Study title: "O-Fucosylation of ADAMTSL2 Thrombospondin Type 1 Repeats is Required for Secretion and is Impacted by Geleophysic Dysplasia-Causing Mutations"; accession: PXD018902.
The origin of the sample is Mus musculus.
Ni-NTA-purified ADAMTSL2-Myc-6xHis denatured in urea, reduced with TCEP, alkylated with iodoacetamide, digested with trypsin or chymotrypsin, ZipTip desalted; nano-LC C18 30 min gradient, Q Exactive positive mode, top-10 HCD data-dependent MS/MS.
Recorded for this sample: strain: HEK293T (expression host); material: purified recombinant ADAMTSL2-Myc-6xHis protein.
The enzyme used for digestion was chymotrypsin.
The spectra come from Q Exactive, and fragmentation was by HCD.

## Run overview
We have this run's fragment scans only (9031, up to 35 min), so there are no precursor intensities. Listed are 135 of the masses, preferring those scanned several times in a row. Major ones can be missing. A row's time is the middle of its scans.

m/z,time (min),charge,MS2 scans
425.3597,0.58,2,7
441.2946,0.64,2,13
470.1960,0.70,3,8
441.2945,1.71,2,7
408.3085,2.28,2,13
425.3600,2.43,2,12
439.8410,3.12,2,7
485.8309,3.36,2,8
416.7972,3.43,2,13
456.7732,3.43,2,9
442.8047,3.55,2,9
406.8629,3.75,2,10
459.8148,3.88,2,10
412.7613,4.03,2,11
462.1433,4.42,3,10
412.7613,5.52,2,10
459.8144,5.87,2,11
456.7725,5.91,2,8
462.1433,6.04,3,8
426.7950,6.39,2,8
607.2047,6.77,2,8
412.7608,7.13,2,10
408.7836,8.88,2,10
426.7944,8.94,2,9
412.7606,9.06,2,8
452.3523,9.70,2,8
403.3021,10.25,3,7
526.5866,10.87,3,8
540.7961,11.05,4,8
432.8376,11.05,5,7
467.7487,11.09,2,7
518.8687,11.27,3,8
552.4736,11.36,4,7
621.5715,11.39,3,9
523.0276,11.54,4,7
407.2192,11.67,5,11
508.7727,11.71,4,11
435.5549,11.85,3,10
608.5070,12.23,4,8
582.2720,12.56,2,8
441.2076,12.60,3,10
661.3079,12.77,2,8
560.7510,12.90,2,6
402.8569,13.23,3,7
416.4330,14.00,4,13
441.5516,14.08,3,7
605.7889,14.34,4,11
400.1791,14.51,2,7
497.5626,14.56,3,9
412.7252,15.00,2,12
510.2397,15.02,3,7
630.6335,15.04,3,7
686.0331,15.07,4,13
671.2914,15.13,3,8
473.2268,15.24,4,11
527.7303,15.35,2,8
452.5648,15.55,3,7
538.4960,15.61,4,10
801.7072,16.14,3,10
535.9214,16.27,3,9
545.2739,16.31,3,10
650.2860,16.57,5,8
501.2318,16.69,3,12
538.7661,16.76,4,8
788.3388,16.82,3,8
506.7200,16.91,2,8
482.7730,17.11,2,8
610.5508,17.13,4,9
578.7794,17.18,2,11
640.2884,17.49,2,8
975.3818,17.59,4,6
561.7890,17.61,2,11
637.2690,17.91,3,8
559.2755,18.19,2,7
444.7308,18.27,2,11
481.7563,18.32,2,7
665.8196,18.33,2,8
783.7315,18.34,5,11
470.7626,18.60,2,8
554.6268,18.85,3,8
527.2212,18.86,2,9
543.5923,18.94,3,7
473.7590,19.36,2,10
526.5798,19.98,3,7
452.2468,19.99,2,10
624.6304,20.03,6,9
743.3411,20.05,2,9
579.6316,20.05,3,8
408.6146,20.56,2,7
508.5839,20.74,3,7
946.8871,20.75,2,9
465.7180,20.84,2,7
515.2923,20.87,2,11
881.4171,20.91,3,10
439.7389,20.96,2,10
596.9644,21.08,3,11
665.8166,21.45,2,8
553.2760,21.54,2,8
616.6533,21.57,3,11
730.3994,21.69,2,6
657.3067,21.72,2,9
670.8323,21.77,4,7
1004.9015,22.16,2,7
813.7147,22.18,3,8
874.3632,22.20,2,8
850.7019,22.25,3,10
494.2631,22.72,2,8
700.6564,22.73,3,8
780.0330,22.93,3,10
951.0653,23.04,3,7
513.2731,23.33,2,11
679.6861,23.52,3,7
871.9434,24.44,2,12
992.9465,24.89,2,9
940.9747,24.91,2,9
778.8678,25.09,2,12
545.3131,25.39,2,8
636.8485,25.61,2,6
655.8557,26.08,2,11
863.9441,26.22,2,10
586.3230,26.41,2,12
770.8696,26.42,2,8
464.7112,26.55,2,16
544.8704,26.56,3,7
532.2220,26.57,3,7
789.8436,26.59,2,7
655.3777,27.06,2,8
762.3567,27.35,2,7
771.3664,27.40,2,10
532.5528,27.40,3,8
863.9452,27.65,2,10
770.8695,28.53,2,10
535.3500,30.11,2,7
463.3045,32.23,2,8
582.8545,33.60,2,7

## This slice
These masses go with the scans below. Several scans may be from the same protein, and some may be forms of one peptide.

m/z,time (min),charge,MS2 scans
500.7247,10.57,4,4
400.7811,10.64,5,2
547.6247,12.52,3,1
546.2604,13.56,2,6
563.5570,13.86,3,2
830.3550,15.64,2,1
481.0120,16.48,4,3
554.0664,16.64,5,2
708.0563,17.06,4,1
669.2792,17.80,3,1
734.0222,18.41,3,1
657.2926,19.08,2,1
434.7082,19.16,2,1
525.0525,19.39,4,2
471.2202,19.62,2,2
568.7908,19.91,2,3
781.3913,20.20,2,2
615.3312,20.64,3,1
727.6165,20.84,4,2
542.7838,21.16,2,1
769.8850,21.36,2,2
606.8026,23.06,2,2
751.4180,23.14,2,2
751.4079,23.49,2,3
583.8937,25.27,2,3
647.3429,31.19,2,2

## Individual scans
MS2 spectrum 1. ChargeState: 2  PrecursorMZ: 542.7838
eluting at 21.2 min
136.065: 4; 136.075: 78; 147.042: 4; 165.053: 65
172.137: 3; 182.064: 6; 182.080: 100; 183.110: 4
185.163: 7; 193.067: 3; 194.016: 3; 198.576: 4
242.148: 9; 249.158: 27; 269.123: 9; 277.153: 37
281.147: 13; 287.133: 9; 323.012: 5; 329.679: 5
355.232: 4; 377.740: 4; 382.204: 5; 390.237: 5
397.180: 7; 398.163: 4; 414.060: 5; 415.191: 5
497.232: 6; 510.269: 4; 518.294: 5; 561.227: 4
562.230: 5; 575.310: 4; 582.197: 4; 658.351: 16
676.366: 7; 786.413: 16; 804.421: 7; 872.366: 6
Top hit: YLIQGTQVY
Posterior probability: 99%
Source protein: Hemopexin (Hpx, Q91X72)
Labelled peaks: 136.075 [Imm-Y], 182.080 [y1], 242.148 [int IQ], 249.158 [a2], 269.123 [int QGT-H2O], 277.153 [b2], 281.147 [y2], 287.133 [int QGT], 355.232 [int LIQ], 390.237 [b3], 415.191 [int QGTQ], 518.294 [b4], 575.310 [b5], 658.351 [b6-H2O], 676.366 [b6], 786.413 [b7-H2O], 804.421 [b7]

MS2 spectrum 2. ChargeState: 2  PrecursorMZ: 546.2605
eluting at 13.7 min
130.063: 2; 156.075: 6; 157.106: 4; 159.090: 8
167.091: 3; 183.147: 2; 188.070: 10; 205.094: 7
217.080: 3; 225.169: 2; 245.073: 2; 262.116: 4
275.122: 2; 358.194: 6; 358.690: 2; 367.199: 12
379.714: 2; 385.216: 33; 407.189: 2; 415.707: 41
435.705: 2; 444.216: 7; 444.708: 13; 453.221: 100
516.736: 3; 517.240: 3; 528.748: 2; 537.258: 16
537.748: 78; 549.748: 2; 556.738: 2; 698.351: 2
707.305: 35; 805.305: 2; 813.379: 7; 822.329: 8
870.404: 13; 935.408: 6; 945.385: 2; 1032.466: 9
Top hit: RLDSSRDGW
Posterior probability: 99%
Source protein: Hemopexin (Hpx, Q91X72)
Labelled peaks: 159.090 [Imm-W], 205.094 [y1], 262.116 [y2], 358.194 [b6(2+)], 385.216 [b3], 407.189 [b7-NH3(2+)], 415.707 [b7(2+)], 435.705 [b8-NH3(2+)], 444.216 [b8(2+)], 537.258 [precursor-H2O(2+)], 537.748 [precursor-NH3(2+)], 698.351 [b6-NH3], 707.305 [y6], 805.305 [y7-NH3], 813.379 [b7-NH3], 822.329 [y7], 870.404 [b8-NH3], 935.408 [y8]

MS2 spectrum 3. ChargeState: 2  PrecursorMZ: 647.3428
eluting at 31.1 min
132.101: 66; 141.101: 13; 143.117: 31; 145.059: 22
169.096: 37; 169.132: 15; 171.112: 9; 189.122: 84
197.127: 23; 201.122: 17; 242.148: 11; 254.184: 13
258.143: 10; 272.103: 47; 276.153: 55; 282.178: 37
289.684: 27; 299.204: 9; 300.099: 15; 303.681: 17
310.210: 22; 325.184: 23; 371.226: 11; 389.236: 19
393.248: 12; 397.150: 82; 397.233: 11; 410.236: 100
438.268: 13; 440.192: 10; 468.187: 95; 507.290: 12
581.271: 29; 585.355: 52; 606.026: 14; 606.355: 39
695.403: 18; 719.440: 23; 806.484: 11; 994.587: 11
Top hit: C[+39.9949]GVPAIQPVLSGL
Posterior probability: 70%
Source protein: Chymotrypsinogen A (P00766, Bos taurus), a common contaminant, if the peptide is right
Labelled peaks: 132.101 [y1], 141.101 [int PA-CO], 145.059 [int SG], 169.096 [int PA], 169.132 [int VP-CO], 171.112 [y2-H2O], 189.122 [y2], 197.127 [int VP], 201.122 [int LS], 242.148 [int IQ], 258.143 [y3-H2O], 272.103 [a3], 276.153 [y3], 282.178 [int PAI], 300.099 [b3], 310.210 [int PVL], 325.184 [int QPV], 371.226 [y4-H2O], 389.236 [y4], 397.150 [b4], 410.236 [int PAIQ], 438.268 [int IQPV], 440.192 [a5], 468.187 [b5], 507.290 [int PAIQP], 581.271 [b6], 585.355 [y6], 606.355 [int PAIQPV], 695.403 [y7-H2O], 994.587 [y10]

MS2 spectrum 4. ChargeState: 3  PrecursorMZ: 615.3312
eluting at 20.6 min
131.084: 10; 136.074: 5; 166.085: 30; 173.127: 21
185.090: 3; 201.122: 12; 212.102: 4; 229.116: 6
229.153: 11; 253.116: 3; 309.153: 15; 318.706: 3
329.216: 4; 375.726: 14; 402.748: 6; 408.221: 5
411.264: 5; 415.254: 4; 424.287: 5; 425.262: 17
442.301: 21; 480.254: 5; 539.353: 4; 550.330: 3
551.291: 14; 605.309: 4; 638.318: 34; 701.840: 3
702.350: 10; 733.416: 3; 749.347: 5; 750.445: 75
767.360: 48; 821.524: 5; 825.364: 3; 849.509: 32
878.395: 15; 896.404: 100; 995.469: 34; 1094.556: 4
Top hit: SLKLPPNVVEESARASF
Posterior probability: 99%
Source protein: Alpha-2-macroglobulin (A2M, Q7SIH1, Bos taurus), a common contaminant
Labelled peaks: 166.085 [y1], 173.127 [a2], 201.122 [b2], 212.102 [int PN], 229.116 [int VE], 253.116 [y2], 309.153 [int PPN], 318.706 [b6(2+)], 329.216 [b3], 375.726 [b7(2+)], 408.221 [int PPNV], 424.287 [b4-H2O], 425.262 [b8(2+)], 442.301 [b4], 480.254 [y4], 539.353 [b5], 551.291 [y5], 638.318 [y6], 701.840 [y13(2+)], 733.416 [b7-NH3], 749.347 [y7-H2O], 750.445 [b7], 767.360 [y7], 821.524 [a8], 849.509 [b8], 878.395 [y8-H2O], 896.404 [y8], 995.469 [y9], 1094.556 [y10]

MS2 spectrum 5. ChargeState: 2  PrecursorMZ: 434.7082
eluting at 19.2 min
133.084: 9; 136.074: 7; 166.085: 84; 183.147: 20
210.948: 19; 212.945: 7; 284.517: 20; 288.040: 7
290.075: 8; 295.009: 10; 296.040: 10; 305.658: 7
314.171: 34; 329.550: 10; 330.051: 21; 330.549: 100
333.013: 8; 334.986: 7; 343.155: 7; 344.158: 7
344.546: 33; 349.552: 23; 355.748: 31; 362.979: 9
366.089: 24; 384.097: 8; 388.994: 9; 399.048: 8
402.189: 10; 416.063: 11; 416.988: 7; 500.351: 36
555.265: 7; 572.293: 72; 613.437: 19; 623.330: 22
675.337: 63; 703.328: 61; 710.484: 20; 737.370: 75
Top hit: MNRLGMF
Posterior probability: 99%
Source protein: Alpha-1-antiproteinase (SERPINA1, P34955, Bos taurus), a common contaminant
Labelled peaks: 166.085 [y1], 402.189 [b3], 555.265 [b5-NH3], 572.293 [b5], 623.330 [y5], 675.337 [a6], 703.328 [b6], 737.370 [y6]

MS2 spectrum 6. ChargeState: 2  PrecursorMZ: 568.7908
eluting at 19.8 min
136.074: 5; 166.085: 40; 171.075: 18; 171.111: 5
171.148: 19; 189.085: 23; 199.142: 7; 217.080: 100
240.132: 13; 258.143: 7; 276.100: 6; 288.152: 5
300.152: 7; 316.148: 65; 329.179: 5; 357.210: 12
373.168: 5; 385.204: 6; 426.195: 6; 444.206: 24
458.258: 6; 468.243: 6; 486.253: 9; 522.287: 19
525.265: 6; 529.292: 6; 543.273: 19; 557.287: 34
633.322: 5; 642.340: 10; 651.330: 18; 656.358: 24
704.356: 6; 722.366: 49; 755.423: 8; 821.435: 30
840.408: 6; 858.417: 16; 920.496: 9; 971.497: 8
Top hit: TDVVAEKDLF
Posterior probability: 99%
Source protein: Alpha-2-macroglobulin (A2M, Q7SIH1, Bos taurus), a common contaminant
Labelled peaks: 166.085 [y1], 171.111 [int VA], 171.148 [int VV-CO], 189.085 [a2], 199.142 [int VV], 217.080 [b2], 240.132 [int EK-H2O], 258.143 [int EK], 288.152 [a3], 300.152 [int VAE], 316.148 [b3], 329.179 [int AEK], 357.210 [int KDL], 373.168 [int EKD], 385.204 [int DVVA], 444.206 [int AEKD], 458.258 [a5], 468.243 [b5-H2O], 486.253 [b5], 522.287 [y4], 633.322 [y5-H2O], 651.330 [y5], 704.356 [y6-H2O], 722.366 [y6], 821.435 [y7], 840.408 [b8-H2O], 858.417 [b8], 920.496 [y8], 971.497 [b9]

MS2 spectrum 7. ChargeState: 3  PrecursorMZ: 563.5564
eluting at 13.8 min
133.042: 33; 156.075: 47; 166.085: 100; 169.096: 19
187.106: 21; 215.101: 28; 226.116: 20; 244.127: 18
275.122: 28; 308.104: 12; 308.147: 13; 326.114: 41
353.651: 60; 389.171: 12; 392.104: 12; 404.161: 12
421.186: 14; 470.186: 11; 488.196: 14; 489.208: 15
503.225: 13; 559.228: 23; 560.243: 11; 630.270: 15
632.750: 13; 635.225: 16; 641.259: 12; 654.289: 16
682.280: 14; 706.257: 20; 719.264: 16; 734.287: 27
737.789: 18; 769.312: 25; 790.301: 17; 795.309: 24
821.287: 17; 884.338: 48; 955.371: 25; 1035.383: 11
Top hit: VDKC[+57.0215]C[+57.0215]AADDKEAC[+57.0215]F
Posterior probability: 99%
Source protein: Albumin (ALB, P02769, Bos taurus), a common contaminant
Labelled peaks: 133.042 [Imm-C(cam)], 166.085 [y1], 187.106 [a2], 215.101 [b2], 244.127 [int DK], 308.104 [y2-H2O], 326.114 [y2], 392.104 [int C[+57.0215]C[+57.0215]A], 488.196 [int DDKE], 489.208 [int KEAC[+57.0215]], 503.225 [b4], 654.289 [y5], 682.280 [b12(2+)], 734.287 [b6], 737.789 [y12(2+)], 769.312 [y6], 795.309 [y13(2+)], 884.338 [y7], 955.371 [y8], 1035.383 [b9]

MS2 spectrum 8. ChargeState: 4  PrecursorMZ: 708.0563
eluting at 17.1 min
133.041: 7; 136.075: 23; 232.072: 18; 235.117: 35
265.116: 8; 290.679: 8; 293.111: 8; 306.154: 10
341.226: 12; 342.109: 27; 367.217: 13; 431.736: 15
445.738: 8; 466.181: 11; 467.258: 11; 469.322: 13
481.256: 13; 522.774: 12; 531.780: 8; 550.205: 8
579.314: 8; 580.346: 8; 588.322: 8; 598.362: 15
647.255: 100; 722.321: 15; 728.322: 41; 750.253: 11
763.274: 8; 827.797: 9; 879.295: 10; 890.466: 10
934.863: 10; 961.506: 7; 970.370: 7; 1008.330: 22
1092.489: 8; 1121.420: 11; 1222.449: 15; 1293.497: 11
Top hit: RLAKEYEATLEEC[+57.0215]C[+57.0215]AKDDPHAC[+57.0215]Y
Posterior probability: 99%
Source protein: Albumin (ALB, P02769, Bos taurus), a common contaminant
Labelled peaks: 133.041 [Imm-C(cam)], 136.075 [Imm-Y], 232.072 [int C[+57.0215]A], 235.117 [int PH], 265.116 [int EY-CO], 290.679 [b5-H2O(2+)], 293.111 [int EY], 306.154 [int PHA], 341.226 [b3], 342.109 [y2], 445.738 [b7(2+)], 466.181 [int PHAC[+57.0215]], 469.322 [b4], 481.256 [b8(2+)], 522.774 [b9-H2O(2+)], 531.780 [b9(2+)], 550.205 [y4], 579.314 [b10-H2O(2+)], 580.346 [b5-H2O], 588.322 [b10(2+)], 598.362 [b5], 647.255 [y5], 728.322 [b18(3+)], 763.274 [y12(2+)], 827.797 [y13(2+)], 890.466 [b7], 934.863 [y15(2+)], 961.506 [b8], 970.370 [y16(2+)]

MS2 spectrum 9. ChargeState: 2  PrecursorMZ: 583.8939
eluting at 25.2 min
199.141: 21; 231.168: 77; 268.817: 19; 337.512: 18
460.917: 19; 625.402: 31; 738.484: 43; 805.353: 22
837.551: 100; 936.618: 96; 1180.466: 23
Top hit: KLLGNVLVVVL
Posterior probability: 90%
Source protein: Hemoglobin subunit beta (HBB, P02070, Bos taurus) (or a close relative), a common contaminant
Labelled peaks: 199.141 [int VV], 231.168 [y2], 625.402 [b6], 738.484 [b7], 837.551 [b8], 936.618 [b9]

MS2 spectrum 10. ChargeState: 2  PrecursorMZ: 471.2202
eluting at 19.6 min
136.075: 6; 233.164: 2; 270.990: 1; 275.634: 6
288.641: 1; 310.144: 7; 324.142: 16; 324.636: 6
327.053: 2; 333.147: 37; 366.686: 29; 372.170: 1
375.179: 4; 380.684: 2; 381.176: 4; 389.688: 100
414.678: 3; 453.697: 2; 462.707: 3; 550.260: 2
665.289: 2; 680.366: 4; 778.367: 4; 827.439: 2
Top hit: M[+15.9949]NINASIY
Posterior probability: 45%
Source protein: DNA-binding protein SATB1 (Satb1, Q60611), if the peptide is right
Labelled peaks: 136.075 [Imm-Y], 462.707 [precursor-NH3(2+)], 550.260 [y5-NH3], 680.366 [y6]

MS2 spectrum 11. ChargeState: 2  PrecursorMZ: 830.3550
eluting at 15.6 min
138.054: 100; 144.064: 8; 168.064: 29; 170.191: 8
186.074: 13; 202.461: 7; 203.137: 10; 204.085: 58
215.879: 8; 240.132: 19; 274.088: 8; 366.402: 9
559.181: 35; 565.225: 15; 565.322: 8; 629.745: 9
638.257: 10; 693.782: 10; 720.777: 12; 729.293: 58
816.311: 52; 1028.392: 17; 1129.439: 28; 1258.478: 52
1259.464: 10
Top hit: KEPAC[+57.0215]DDPDTEQAAL
Posterior probability: 90%
Source protein: Alpha-2-HS-glycoprotein (AHSG, P12763, Bos taurus), a common contaminant
Labelled peaks: 203.137 [y2], 240.132 [b2-H2O], 559.181 [int PAC[+57.0215]DD], 565.225 [b10(2+)], 629.745 [b11(2+)], 693.782 [b12(2+)], 720.777 [b13-NH3(2+)], 729.293 [b13(2+)], 816.311 [b7], 1028.392 [b9], 1129.439 [b10], 1258.478 [b11]

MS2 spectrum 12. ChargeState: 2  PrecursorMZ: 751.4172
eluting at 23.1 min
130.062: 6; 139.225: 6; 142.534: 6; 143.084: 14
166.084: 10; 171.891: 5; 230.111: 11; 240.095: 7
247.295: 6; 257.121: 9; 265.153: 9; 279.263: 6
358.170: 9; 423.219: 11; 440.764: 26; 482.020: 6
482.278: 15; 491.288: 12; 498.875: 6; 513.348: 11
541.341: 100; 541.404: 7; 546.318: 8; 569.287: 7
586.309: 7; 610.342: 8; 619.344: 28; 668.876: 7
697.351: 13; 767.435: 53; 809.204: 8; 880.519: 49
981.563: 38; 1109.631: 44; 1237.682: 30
Top hit: RALTVPELTQQVF
Posterior probability: 99%
Source protein: Tubulin beta-5 chain (Tubb5, P99024)
Labelled peaks: 166.084 [y1], 230.111 [int TQ], 257.121 [int QQ], 265.153 [y2], 358.170 [int TQQ], 440.764 [b8(2+)], 482.278 [b9-H2O(2+)], 491.288 [b9(2+)], 513.348 [a5], 541.341 [b5], 569.287 [int PELTQ], 610.342 [b11-H2O(2+)], 619.344 [b11(2+)], 668.876 [b12(2+)], 697.351 [int PELTQQ], 767.435 [b7], 880.519 [b8], 981.563 [b9], 1109.631 [b10], 1237.682 [b11]

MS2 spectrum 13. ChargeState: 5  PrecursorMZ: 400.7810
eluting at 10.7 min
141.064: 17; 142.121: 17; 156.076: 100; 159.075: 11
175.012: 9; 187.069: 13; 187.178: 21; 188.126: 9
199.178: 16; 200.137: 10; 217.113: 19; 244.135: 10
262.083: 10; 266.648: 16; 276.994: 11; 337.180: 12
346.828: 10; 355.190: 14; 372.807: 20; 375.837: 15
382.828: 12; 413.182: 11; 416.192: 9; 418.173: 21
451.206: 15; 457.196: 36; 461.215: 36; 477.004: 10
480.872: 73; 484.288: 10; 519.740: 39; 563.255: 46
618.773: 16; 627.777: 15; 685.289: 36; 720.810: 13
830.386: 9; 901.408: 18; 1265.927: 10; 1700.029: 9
Top hit: AKTC[+57.0215]VADESHAGC[+57.0215]EKSLH
Posterior probability: 99%
Source protein: Albumin (ALB, P02769, Bos taurus), a common contaminant
Labelled peaks: 156.076 [y1], 159.075 [int AD-CO], 187.069 [int AD], 200.137 [b2], 262.083 [int TC[+57.0215]], 346.828 [y9(3+)], 375.837 [y10(3+)], 418.173 [int C[+57.0215]EK], 451.206 [y8(2+)], 457.196 [y12(3+)], 461.215 [b4], 480.872 [y13(3+)], 484.288 [y4], 519.740 [y9(2+)], 563.255 [y10(2+)], 618.773 [y11-H2O(2+)], 627.777 [y11(2+)], 685.289 [y12(2+)], 720.810 [y13(2+)], 830.386 [y7], 901.408 [y8]

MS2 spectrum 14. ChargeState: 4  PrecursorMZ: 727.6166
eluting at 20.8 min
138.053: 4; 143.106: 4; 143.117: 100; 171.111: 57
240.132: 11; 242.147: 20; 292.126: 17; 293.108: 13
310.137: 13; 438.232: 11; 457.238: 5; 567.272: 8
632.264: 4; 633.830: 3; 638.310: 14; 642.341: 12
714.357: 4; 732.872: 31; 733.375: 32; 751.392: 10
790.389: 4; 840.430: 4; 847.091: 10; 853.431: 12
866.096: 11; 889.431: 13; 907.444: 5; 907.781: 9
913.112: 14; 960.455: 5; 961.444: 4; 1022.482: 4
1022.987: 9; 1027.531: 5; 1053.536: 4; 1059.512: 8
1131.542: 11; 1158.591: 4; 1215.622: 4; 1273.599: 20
Top hit: AVAATDC[+57.0215]IAKEVVDPTKC[+57.0215]NLLAEKQY
Posterior probability: 90%
Source protein: Alpha-2-HS-glycoprotein (AHSG, P12763, Bos taurus), a common contaminant
Labelled peaks: 143.117 [a2], 171.111 [b2], 242.147 [b3], 292.126 [y2-H2O], 293.108 [y2-NH3], 310.137 [y2], 438.232 [y3], 457.238 [int AEKQ], 567.272 [y4], 633.830 [y10(2+)], 638.310 [y5], 714.357 [int PTKC[+57.0215]NL], 732.872 [y12(2+)], 733.375 [y6-H2O], 751.392 [y6], 790.389 [y13(2+)], 889.431 [y23(3+)], 913.112 [y24(3+)], 1022.482 [b19(2+)], 1022.987 [b19(2+)+i], 1053.536 [y18(2+)]

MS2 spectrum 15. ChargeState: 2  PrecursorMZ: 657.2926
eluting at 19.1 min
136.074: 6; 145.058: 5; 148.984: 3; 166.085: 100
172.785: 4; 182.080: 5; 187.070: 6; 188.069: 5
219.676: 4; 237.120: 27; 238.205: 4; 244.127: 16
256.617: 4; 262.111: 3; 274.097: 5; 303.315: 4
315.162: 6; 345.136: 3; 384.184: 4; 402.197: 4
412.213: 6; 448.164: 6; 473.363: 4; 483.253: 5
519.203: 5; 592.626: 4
Top hit: SGVASVESSSGEAF
Posterior probability: 90%
Source protein: Alpha-2-HS-glycoprotein (AHSG, P12763, Bos taurus), a common contaminant
Labelled peaks: 145.058 [b2], 166.085 [y1], 187.070 [int GE], 237.120 [y2], 244.127 [b3], 315.162 [b4], 345.136 [int SGEA], 384.184 [b5-H2O], 402.197 [b5], 483.253 [b6-H2O]

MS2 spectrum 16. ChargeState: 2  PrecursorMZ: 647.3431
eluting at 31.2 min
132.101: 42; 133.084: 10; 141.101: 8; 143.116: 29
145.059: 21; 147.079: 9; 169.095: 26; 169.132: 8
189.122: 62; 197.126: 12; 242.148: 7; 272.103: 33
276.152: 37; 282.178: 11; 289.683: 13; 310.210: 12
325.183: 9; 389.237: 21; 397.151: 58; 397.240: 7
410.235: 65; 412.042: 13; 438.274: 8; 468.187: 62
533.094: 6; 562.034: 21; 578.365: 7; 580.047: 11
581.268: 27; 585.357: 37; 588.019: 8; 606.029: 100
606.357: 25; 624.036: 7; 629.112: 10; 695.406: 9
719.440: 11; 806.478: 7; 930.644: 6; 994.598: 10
Top hit: C[+39.9949]GVPAIQPVLSGL
Posterior probability: 70%
Source protein: Chymotrypsinogen A (P00766, Bos taurus), a common contaminant, if the peptide is right
Labelled peaks: 132.101 [y1], 141.101 [int PA-CO], 145.059 [int SG], 169.095 [int PA], 169.132 [int VP-CO], 189.122 [y2], 197.126 [int VP], 242.148 [int IQ], 272.103 [a3], 276.152 [y3], 282.178 [int PAI], 310.210 [int PVL], 325.183 [int QPV], 389.237 [y4], 397.151 [b4], 397.240 [int PVLS], 410.235 [int PAIQ], 468.187 [b5], 581.268 [b6], 585.357 [y6], 606.357 [int PAIQPV], 695.406 [y7-H2O]

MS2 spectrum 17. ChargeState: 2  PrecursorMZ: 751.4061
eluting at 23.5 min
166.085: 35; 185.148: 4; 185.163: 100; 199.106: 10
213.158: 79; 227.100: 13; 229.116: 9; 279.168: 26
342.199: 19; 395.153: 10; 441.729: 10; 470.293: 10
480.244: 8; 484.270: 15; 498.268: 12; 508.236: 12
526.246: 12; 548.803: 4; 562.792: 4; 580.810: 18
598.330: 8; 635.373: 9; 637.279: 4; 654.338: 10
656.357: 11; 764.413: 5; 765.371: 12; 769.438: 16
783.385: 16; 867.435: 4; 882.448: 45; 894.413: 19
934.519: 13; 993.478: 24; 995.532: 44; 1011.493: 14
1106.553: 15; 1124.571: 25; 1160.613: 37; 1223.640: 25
Top hit: LVEPEGLEKEVIF
Posterior probability: 99%
Source protein: Alpha-2-macroglobulin (A2M, Q7SIH1, Bos taurus), a common contaminant
Labelled peaks: 166.085 [y1], 185.163 [a2], 199.106 [int EP-CO], 213.158 [b2], 227.100 [int EP], 229.116 [int VE], 279.168 [y2], 342.199 [b3], 470.293 [int KEVI], 498.268 [b9(2+)], 526.246 [int PEGLE], 562.792 [b10(2+)], 580.810 [y10(2+)], 635.373 [y5], 654.338 [int PEGLEK], 764.413 [y6], 867.435 [b8], 934.519 [y8], 995.532 [b9], 1106.553 [b10-H2O], 1124.571 [b10], 1160.613 [y10], 1223.640 [b11]

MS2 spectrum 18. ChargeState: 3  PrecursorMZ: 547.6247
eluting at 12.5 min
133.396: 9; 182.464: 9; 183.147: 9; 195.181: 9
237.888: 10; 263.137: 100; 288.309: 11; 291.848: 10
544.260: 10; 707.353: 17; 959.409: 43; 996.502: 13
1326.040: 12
Top hit: KVVVQKGSGGTAEHPF
Posterior probability: 90%
Source protein: Alpha-2-macroglobulin (A2M, Q7SIH1, Bos taurus), a common contaminant
Labelled peaks: 263.137 [y2], 544.260 [y11(2+)], 707.353 [y14(2+)], 959.409 [y10]

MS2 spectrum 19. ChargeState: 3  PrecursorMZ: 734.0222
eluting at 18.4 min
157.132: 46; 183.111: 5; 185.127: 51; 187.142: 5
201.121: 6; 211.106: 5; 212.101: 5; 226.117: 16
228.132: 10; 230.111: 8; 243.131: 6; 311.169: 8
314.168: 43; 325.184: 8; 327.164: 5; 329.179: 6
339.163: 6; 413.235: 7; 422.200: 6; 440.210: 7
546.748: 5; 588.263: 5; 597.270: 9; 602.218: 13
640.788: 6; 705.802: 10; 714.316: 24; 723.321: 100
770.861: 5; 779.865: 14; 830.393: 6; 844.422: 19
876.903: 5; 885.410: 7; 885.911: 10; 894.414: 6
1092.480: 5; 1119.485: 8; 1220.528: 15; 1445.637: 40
Top hit: ALEVQTLPQTC[+57.0215]DGPKAHTSF
Posterior probability: 90%
Source protein: Alpha-2-macroglobulin (A2M, Q7SIH1, Bos taurus), a common contaminant
Labelled peaks: 157.132 [a2], 185.127 [b2], 212.101 [int QT-H2O], 226.117 [int PQ], 228.132 [int VQ], 230.111 [int QT], 243.131 [int LE], 311.169 [int VQT-H2O], 314.168 [b3], 327.164 [int PQT], 329.179 [int VQT], 413.235 [b4], 602.218 [int PQTC[+57.0215]D], 714.316 [y13-H2O(2+)], 723.321 [y13(2+)], 770.861 [y14-H2O(2+)], 779.865 [y14(2+)], 830.393 [y15(2+)], 844.422 [y8], 885.410 [y16-H2O(2+)], 885.911 [y16-H2O(2+)+i], 894.414 [y16(2+)], 1119.485 [y10], 1220.528 [y11], 1445.637 [y13]

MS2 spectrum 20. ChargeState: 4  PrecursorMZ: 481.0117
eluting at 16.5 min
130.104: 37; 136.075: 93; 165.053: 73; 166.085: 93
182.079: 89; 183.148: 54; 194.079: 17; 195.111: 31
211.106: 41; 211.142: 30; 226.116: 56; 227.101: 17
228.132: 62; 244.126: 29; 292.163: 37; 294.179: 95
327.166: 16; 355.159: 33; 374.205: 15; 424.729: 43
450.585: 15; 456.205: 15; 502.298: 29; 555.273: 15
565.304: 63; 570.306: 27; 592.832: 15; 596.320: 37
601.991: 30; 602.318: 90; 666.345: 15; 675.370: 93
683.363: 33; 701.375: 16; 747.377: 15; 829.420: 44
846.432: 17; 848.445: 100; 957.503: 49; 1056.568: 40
Top hit: VQTDKPIYKPEQTVKF
Posterior probability: 90%
Source protein: Alpha-2-macroglobulin (A2M, Q7SIH1, Bos taurus), a common contaminant
Labelled peaks: 136.075 [Imm-Y], 166.085 [y1], 183.148 [int PI-CO], 211.106 [b2-NH3], 211.142 [int PI], 227.101 [int PE], 228.132 [b2], 244.126 [int DK], 292.163 [int YK], 294.179 [y2], 355.159 [int PEQ], 374.205 [int PIY], 424.729 [y7(2+)], 450.585 [y11(3+)], 456.205 [int PEQT], 502.298 [int KPIY], 555.273 [b5-NH3], 565.304 [y14(3+)], 570.306 [y9(2+)], 675.370 [y11(2+)], 683.363 [int PEQTVK], 848.445 [y7], 1056.568 [b9-NH3]

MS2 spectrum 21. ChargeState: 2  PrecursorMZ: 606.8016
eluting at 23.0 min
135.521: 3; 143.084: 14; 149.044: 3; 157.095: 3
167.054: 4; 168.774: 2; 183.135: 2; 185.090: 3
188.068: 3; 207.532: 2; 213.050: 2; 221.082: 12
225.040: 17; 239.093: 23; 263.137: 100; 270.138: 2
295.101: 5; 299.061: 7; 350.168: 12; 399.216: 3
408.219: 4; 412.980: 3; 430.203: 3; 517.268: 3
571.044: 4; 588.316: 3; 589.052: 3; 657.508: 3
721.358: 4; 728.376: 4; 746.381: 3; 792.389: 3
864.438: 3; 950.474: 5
Top hit: FGPPGPPAAASPF
Posterior probability: 85%
Source protein: Inter-alpha-trypsin inhibitor heavy chain H4 (ITIH4, Q3T052, Bos taurus), a common contaminant
Labelled peaks: 157.095 [int SP-CO], 185.090 [int SP], 263.137 [y2], 350.168 [y3], 408.219 [int PPAAA], 721.358 [b8], 792.389 [b9], 950.474 [b11]

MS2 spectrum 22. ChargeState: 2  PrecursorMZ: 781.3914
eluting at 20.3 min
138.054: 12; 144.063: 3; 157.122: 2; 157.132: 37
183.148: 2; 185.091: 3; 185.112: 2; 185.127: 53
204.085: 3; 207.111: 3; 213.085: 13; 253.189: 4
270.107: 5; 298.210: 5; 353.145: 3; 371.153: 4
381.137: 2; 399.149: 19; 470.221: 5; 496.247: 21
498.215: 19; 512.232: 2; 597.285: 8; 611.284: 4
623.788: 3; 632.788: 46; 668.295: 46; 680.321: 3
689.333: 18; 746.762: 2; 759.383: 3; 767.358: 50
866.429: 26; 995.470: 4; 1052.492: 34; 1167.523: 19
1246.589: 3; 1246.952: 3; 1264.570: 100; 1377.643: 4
Top hit: AILPDGEVVGDSARY
Posterior probability: 99%
Source protein: Alpha-2-macroglobulin (A2M, Q7SIH1, Bos taurus), a common contaminant
Labelled peaks: 157.132 [a2], 185.091 [int PD-CO], 185.127 [b2], 213.085 [int PD], 270.107 [int PDG], 298.210 [b3], 399.149 [int PDGE], 496.247 [y4], 498.215 [int PDGEV], 597.285 [int PDGEVV], 623.788 [y12-H2O(2+)], 632.788 [y12(2+)], 668.295 [y6], 680.321 [y13-H2O(2+)], 689.333 [y13(2+)], 767.358 [y7], 866.429 [y8], 995.470 [y9], 1052.492 [y10], 1167.523 [y11], 1264.570 [y12], 1377.643 [y13]

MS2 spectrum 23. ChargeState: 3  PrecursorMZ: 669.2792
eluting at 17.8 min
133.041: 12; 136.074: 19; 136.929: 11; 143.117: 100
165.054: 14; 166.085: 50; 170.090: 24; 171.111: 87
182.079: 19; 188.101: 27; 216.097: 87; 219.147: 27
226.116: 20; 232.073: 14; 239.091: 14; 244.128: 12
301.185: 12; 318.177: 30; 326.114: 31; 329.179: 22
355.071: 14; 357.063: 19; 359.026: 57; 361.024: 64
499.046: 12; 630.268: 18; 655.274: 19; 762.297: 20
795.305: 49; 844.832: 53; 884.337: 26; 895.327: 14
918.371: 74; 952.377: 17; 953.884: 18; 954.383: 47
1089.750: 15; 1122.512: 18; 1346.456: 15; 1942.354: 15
Against scan 7, the neutral mass is about 317.17 Da heavier. Shared peaks include scan 7's y1, y2, y7 and y13(2+).
Top hit: VAFVDKC[+57.0215]C[+57.0215]AADDKEAC[+57.0215]F
Posterior probability: 99%
Source protein: Albumin (ALB, P02769, Bos taurus), a common contaminant
Labelled peaks: 133.041 [Imm-C(cam)], 143.117 [a2], 166.085 [y1], 171.111 [b2], 232.073 [int C[+57.0215]A], 244.128 [int DK], 318.177 [b3], 326.114 [y2], 329.179 [int KEA], 795.305 [y13(2+)], 844.832 [y14(2+)], 884.337 [y7], 918.371 [y15(2+)], 953.884 [y16(2+)]

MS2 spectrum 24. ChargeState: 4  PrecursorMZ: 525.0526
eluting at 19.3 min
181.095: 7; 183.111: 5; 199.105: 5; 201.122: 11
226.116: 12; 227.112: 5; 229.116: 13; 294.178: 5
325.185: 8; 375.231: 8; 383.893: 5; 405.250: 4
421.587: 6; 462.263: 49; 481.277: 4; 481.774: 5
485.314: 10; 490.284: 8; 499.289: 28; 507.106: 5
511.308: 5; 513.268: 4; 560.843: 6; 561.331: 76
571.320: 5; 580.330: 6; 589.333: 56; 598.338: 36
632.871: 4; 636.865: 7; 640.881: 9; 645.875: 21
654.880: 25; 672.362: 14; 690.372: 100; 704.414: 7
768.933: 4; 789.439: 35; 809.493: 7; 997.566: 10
Top hit: TRKVPQVSTPTLVEVSRSL
Posterior probability: 99%
Source protein: Albumin (ALB, P02769, Bos taurus), a common contaminant
Labelled peaks: 181.095 [int TP-H2O], 199.105 [int TP], 201.122 [y2-H2O], 226.116 [int PQ], 229.116 [int VE], 325.185 [int VPQ], 375.231 [y3], 405.250 [b7(2+)], 462.263 [y4], 485.314 [b4], 490.284 [b9-H2O(2+)], 499.289 [b9(2+)], 561.331 [y5], 589.333 [b11-H2O(2+)], 598.338 [b11(2+)], 645.875 [b12-H2O(2+)], 654.880 [b12(2+)], 672.362 [y6-H2O], 690.372 [y6], 704.414 [b13(2+)], 768.933 [b14(2+)], 789.439 [y7], 809.493 [b7], 997.566 [b9]

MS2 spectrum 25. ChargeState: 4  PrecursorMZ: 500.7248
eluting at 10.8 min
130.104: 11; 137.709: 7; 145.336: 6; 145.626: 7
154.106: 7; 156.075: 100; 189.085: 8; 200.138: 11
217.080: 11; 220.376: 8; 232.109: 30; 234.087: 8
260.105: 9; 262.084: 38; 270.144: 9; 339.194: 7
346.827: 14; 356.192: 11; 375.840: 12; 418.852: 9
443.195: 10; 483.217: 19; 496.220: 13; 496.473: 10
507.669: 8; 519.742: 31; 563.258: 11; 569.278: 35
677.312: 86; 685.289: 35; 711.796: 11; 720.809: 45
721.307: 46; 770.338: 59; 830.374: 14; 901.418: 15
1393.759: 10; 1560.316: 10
Same neutral mass as scan 13, in a different charge state and at about the same time. Recurring here: scan 13's y7, y8, y9(2+), y9(3+), y10(2+), y10(3+), y12(2+) and y13(2+).
Top hit: AKTC[+57.0215]VADESHAGC[+57.0215]EKSLH
Posterior probability: 99%
Source protein: Albumin (ALB, P02769, Bos taurus), a common contaminant
Labelled peaks: 156.075 [y1], 189.085 [int ES-CO], 200.138 [b2], 217.080 [int ES], 232.109 [int C[+57.0215]V-CO], 234.087 [int TC[+57.0215]-CO], 260.105 [int C[+57.0215]V], 262.084 [int TC[+57.0215]], 346.827 [y9(3+)], 356.192 [y3], 375.840 [y10(3+)], 418.852 [y11(3+)], 496.220 [precursor-H2O(4+)], 496.473 [precursor-NH3(4+)], 519.742 [y9(2+)], 563.258 [y10(2+)], 685.289 [y12(2+)], 711.796 [y13-H2O(2+)], 720.809 [y13(2+)], 721.307 [y13(2+)+i], 770.338 [y14(2+)], 830.374 [y7], 901.418 [y8]

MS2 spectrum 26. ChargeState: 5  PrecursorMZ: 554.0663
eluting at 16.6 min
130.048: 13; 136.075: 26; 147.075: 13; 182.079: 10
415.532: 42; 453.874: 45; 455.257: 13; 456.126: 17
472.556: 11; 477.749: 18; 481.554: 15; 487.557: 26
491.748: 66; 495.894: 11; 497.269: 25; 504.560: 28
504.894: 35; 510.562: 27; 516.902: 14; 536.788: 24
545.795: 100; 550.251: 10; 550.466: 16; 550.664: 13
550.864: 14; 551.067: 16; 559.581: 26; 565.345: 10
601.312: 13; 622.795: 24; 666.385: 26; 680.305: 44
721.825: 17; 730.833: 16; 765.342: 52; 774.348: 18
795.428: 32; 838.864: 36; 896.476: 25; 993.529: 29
Top hit: GRNRDFVHFDDTSEPPTETVRKY
Posterior probability: 99%
Source protein: Alpha-2-macroglobulin (A2M, Q7SIH1, Bos taurus), a common contaminant
Labelled peaks: 136.075 [Imm-Y], 147.075 [y2-NH3(2+)], 182.079 [y1], 415.532 [b10(3+)], 453.874 [b11(3+)], 487.557 [b12(3+)], 491.748 [b8(2+)], 497.269 [y8(2+)], 536.788 [y9-H2O(2+)], 545.795 [y9(2+)], 550.466 [precursor-H2O(5+)], 550.664 [precursor-NH3(5+)], 550.864 [precursor-NH3(5+)+i], 551.067 [precursor-NH3(5+)+2i], 559.581 [b14(3+)], 565.345 [y4], 601.312 [y10-H2O(2+)], 622.795 [b10(2+)], 666.385 [y5], 680.305 [b11(2+)], 721.825 [b12-H2O(2+)], 730.833 [b12(2+)], 765.342 [b13-H2O(2+)], 774.348 [b13(2+)], 795.428 [y6], 838.864 [b14(2+)], 896.476 [y7], 993.529 [y8]

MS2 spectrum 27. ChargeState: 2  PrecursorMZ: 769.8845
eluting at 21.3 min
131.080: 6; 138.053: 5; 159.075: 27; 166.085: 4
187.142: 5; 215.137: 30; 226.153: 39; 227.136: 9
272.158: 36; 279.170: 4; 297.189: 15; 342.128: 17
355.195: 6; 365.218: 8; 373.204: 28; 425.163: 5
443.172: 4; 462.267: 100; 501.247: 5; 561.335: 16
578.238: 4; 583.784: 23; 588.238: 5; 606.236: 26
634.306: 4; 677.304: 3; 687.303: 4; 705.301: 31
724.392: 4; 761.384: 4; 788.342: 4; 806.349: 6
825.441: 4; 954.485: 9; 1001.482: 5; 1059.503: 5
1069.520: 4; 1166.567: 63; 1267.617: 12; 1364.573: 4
Top hit: SALTPDETYVPKAF
Posterior probability: 99%
Source protein: Albumin (ALB, P02769, Bos taurus), a common contaminant
Labelled peaks: 131.080 [a2], 159.075 [b2], 166.085 [y1], 187.142 [int LT-CO], 215.137 [int LT], 226.153 [int PK], 272.158 [b3], 297.189 [int PKA], 342.128 [int PDE], 355.195 [b4-H2O], 365.218 [y3], 373.204 [b4], 443.172 [int TPDE], 462.267 [y4], 561.335 [y5], 583.784 [y10(2+)], 606.236 [int PDETY], 634.306 [y11(2+)], 705.301 [int PDETYV], 724.392 [y6], 825.441 [y7], 954.485 [y8], 1059.503 [b10-H2O], 1069.520 [y9], 1166.567 [y10], 1267.617 [y11]

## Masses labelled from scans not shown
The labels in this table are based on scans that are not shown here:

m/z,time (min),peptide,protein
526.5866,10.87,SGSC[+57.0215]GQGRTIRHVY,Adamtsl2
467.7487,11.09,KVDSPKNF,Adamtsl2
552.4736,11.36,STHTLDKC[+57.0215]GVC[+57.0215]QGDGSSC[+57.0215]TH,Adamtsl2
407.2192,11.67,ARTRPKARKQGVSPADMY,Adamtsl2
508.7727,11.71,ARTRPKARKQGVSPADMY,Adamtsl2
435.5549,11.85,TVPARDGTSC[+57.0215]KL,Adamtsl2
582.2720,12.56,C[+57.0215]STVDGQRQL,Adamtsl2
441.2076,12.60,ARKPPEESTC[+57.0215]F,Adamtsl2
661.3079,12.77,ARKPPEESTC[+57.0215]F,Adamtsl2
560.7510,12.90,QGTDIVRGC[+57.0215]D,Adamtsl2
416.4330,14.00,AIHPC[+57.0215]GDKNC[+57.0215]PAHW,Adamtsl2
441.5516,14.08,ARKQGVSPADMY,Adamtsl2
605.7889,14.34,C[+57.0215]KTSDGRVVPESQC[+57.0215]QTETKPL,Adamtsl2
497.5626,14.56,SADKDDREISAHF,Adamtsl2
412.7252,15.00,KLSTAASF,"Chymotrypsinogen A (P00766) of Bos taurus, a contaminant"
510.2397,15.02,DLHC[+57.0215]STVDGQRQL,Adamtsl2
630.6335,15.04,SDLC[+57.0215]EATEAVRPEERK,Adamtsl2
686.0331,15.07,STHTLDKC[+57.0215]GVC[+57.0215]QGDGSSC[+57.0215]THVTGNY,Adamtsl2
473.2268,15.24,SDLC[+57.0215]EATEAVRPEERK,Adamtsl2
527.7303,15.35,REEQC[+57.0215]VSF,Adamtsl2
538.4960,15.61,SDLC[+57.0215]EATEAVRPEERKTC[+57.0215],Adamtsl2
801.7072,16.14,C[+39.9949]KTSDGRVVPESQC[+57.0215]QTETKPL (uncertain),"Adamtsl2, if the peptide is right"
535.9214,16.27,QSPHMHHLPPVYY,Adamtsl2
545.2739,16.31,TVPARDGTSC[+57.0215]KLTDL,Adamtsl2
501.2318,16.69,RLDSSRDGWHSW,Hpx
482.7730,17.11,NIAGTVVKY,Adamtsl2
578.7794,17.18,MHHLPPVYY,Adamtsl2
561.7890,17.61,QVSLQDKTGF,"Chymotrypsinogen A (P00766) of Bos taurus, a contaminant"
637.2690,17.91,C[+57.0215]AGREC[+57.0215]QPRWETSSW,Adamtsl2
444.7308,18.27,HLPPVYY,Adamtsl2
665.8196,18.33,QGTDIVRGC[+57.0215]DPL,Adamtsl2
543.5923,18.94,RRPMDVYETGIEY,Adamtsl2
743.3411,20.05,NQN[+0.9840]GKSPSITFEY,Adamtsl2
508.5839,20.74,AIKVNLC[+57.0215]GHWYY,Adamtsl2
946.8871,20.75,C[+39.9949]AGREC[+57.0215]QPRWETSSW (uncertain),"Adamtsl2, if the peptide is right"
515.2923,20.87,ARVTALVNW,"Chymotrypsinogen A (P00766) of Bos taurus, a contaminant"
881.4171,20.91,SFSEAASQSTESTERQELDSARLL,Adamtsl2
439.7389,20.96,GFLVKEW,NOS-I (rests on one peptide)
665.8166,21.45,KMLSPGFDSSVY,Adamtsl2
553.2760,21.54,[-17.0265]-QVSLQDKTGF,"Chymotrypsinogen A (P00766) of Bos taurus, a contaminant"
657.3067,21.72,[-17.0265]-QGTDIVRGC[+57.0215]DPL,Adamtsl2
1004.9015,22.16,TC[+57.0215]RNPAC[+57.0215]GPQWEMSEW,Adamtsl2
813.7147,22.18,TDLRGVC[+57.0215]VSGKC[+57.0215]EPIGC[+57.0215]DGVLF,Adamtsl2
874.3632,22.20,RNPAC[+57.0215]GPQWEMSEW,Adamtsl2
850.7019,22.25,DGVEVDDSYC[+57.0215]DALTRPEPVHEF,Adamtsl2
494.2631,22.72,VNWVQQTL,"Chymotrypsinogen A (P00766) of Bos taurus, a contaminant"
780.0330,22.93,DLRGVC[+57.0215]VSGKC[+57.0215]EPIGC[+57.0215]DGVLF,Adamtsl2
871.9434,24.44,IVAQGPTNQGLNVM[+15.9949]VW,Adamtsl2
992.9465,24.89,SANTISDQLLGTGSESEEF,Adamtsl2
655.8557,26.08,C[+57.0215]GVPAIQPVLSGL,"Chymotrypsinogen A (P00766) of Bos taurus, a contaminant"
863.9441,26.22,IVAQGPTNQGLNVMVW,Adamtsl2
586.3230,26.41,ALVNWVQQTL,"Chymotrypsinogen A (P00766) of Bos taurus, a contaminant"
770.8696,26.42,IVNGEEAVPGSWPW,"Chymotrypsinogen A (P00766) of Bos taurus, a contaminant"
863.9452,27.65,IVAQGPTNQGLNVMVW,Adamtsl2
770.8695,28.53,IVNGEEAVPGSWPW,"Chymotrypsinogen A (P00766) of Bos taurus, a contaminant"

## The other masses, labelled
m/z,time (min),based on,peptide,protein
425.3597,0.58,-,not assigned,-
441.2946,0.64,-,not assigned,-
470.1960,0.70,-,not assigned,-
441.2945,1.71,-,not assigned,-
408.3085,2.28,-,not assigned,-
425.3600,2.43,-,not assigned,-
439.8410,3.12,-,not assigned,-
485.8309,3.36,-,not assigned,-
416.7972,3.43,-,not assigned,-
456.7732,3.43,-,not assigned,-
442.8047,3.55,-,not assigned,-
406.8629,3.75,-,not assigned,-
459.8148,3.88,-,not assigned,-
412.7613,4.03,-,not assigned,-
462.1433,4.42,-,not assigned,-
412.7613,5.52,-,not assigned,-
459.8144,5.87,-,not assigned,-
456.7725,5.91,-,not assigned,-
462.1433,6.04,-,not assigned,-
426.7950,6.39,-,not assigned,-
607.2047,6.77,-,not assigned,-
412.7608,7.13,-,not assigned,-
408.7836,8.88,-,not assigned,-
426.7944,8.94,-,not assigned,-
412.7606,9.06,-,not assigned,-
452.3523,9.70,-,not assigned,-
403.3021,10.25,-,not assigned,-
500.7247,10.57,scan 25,AKTC[+57.0215]VADESHAGC[+57.0215]EKSLH,"ALB of Bos taurus, a contaminant"
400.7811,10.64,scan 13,AKTC[+57.0215]VADESHAGC[+57.0215]EKSLH,"ALB of Bos taurus, a contaminant"
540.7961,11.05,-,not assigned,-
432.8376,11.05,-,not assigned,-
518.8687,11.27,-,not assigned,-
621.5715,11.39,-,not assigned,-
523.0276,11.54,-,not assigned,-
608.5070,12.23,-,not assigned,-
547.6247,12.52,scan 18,KVVVQKGSGGTAEHPF,"A2M of Bos taurus, a contaminant"
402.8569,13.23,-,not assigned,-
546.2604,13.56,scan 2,RLDSSRDGW,Hpx
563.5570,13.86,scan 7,VDKC[+57.0215]C[+57.0215]AADDKEAC[+57.0215]F,"ALB of Bos taurus, a contaminant"
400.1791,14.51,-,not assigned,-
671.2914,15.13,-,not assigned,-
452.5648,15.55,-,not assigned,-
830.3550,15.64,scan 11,KEPAC[+57.0215]DDPDTEQAAL,"AHSG of Bos taurus, a contaminant"
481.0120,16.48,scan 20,VQTDKPIYKPEQTVKF,"A2M of Bos taurus, a contaminant"
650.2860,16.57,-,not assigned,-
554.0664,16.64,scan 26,GRNRDFVHFDDTSEPPTETVRKY,"A2M of Bos taurus, a contaminant"
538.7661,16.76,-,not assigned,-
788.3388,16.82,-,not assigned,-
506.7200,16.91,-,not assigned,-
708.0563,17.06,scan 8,RLAKEYEATLEEC[+57.0215]C[+57.0215]AKDDPHAC[+57.0215]Y,"ALB of Bos taurus, a contaminant"
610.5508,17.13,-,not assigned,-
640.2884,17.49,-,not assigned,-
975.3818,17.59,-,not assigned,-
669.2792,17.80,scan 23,VAFVDKC[+57.0215]C[+57.0215]AADDKEAC[+57.0215]F,"ALB of Bos taurus, a contaminant"
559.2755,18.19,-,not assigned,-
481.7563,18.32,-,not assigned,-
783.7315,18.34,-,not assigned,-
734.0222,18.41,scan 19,ALEVQTLPQTC[+57.0215]DGPKAHTSF,"A2M of Bos taurus, a contaminant"
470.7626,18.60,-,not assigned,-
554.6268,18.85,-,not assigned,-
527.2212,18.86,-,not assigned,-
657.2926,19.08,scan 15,SGVASVESSSGEAF,"AHSG of Bos taurus, a contaminant"
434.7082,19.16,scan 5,MNRLGMF,"SERPINA1 of Bos taurus, a contaminant"
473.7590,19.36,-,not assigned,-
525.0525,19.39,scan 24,TRKVPQVSTPTLVEVSRSL,"ALB of Bos taurus, a contaminant"
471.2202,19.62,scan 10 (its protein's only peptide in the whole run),M[+15.9949]NINASIY (only a guess),"Satb1, if the peptide is right (rests on one peptide)"
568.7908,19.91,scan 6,TDVVAEKDLF,"A2M of Bos taurus, a contaminant"
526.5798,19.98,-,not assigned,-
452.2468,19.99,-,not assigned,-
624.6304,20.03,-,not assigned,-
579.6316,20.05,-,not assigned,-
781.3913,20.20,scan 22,AILPDGEVVGDSARY,"A2M of Bos taurus, a contaminant"
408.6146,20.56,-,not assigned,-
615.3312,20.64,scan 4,SLKLPPNVVEESARASF,"A2M of Bos taurus, a contaminant"
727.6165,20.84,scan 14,AVAATDC[+57.0215]IAKEVVDPTKC[+57.0215]NLLAEKQY,"AHSG of Bos taurus, a contaminant"
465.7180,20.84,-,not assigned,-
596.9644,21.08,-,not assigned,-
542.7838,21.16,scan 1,YLIQGTQVY,Hpx
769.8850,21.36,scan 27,SALTPDETYVPKAF,"ALB of Bos taurus, a contaminant"
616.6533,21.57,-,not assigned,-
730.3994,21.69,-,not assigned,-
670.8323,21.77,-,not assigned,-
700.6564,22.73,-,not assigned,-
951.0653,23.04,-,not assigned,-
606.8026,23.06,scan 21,FGPPGPPAAASPF,"ITIH4 of Bos taurus, a contaminant"
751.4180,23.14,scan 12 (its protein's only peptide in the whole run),RALTVPELTQQVF,Tubb5 (rests on one peptide)
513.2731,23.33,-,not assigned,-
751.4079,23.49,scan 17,LVEPEGLEKEVIF,"A2M of Bos taurus, a contaminant"
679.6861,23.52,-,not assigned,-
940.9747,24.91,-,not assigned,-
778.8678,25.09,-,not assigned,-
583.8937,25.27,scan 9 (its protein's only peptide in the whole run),KLLGNVLVVVL,"HBB of Bos taurus (or a close relative), a contaminant (rests on one peptide)"
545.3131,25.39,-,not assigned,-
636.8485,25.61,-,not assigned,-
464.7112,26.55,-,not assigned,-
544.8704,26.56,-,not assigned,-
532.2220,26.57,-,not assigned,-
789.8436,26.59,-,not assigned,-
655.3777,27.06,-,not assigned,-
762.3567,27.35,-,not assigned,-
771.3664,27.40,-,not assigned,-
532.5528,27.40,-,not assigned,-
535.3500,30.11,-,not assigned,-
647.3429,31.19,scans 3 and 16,C[+39.9949]GVPAIQPVLSGL (uncertain),"Chymotrypsinogen A (P00766) of Bos taurus, a contaminant, if the peptide is right"
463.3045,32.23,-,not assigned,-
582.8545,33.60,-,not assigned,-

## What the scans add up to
- Scans 1 and 2: 2 peptides of Hemopexin (Hpx, Q91X72). These scans cover residues 282-290 and 317-325 of its 460 residues.
- Scans 4, 6, 17, 18, 19, 20, 22 and 26: 8 peptides of Alpha-2-macroglobulin (A2M, Q7SIH1, Bos taurus), a common contaminant. These scans cover residues 75-84, 131-146, 204-219, 544-558, 714-736, 905-917, 969-985 and 1379-1398 of its 1510 residues.
- Scans 7, 8, 13, 23, 24, 25 and 27: 6 peptides of Albumin (ALB, P02769, Bos taurus), a common contaminant. These scans cover residues 74-91, 371-393, 435-453, 512-525 and 575-591 of its 607 residues.
- Scans 11, 14 and 15: 3 peptides of Alpha-2-HS-glycoprotein (AHSG, P12763, Bos taurus), a common contaminant. These scans cover residues 28-42, 202-227 and 316-329 of its 359 residues.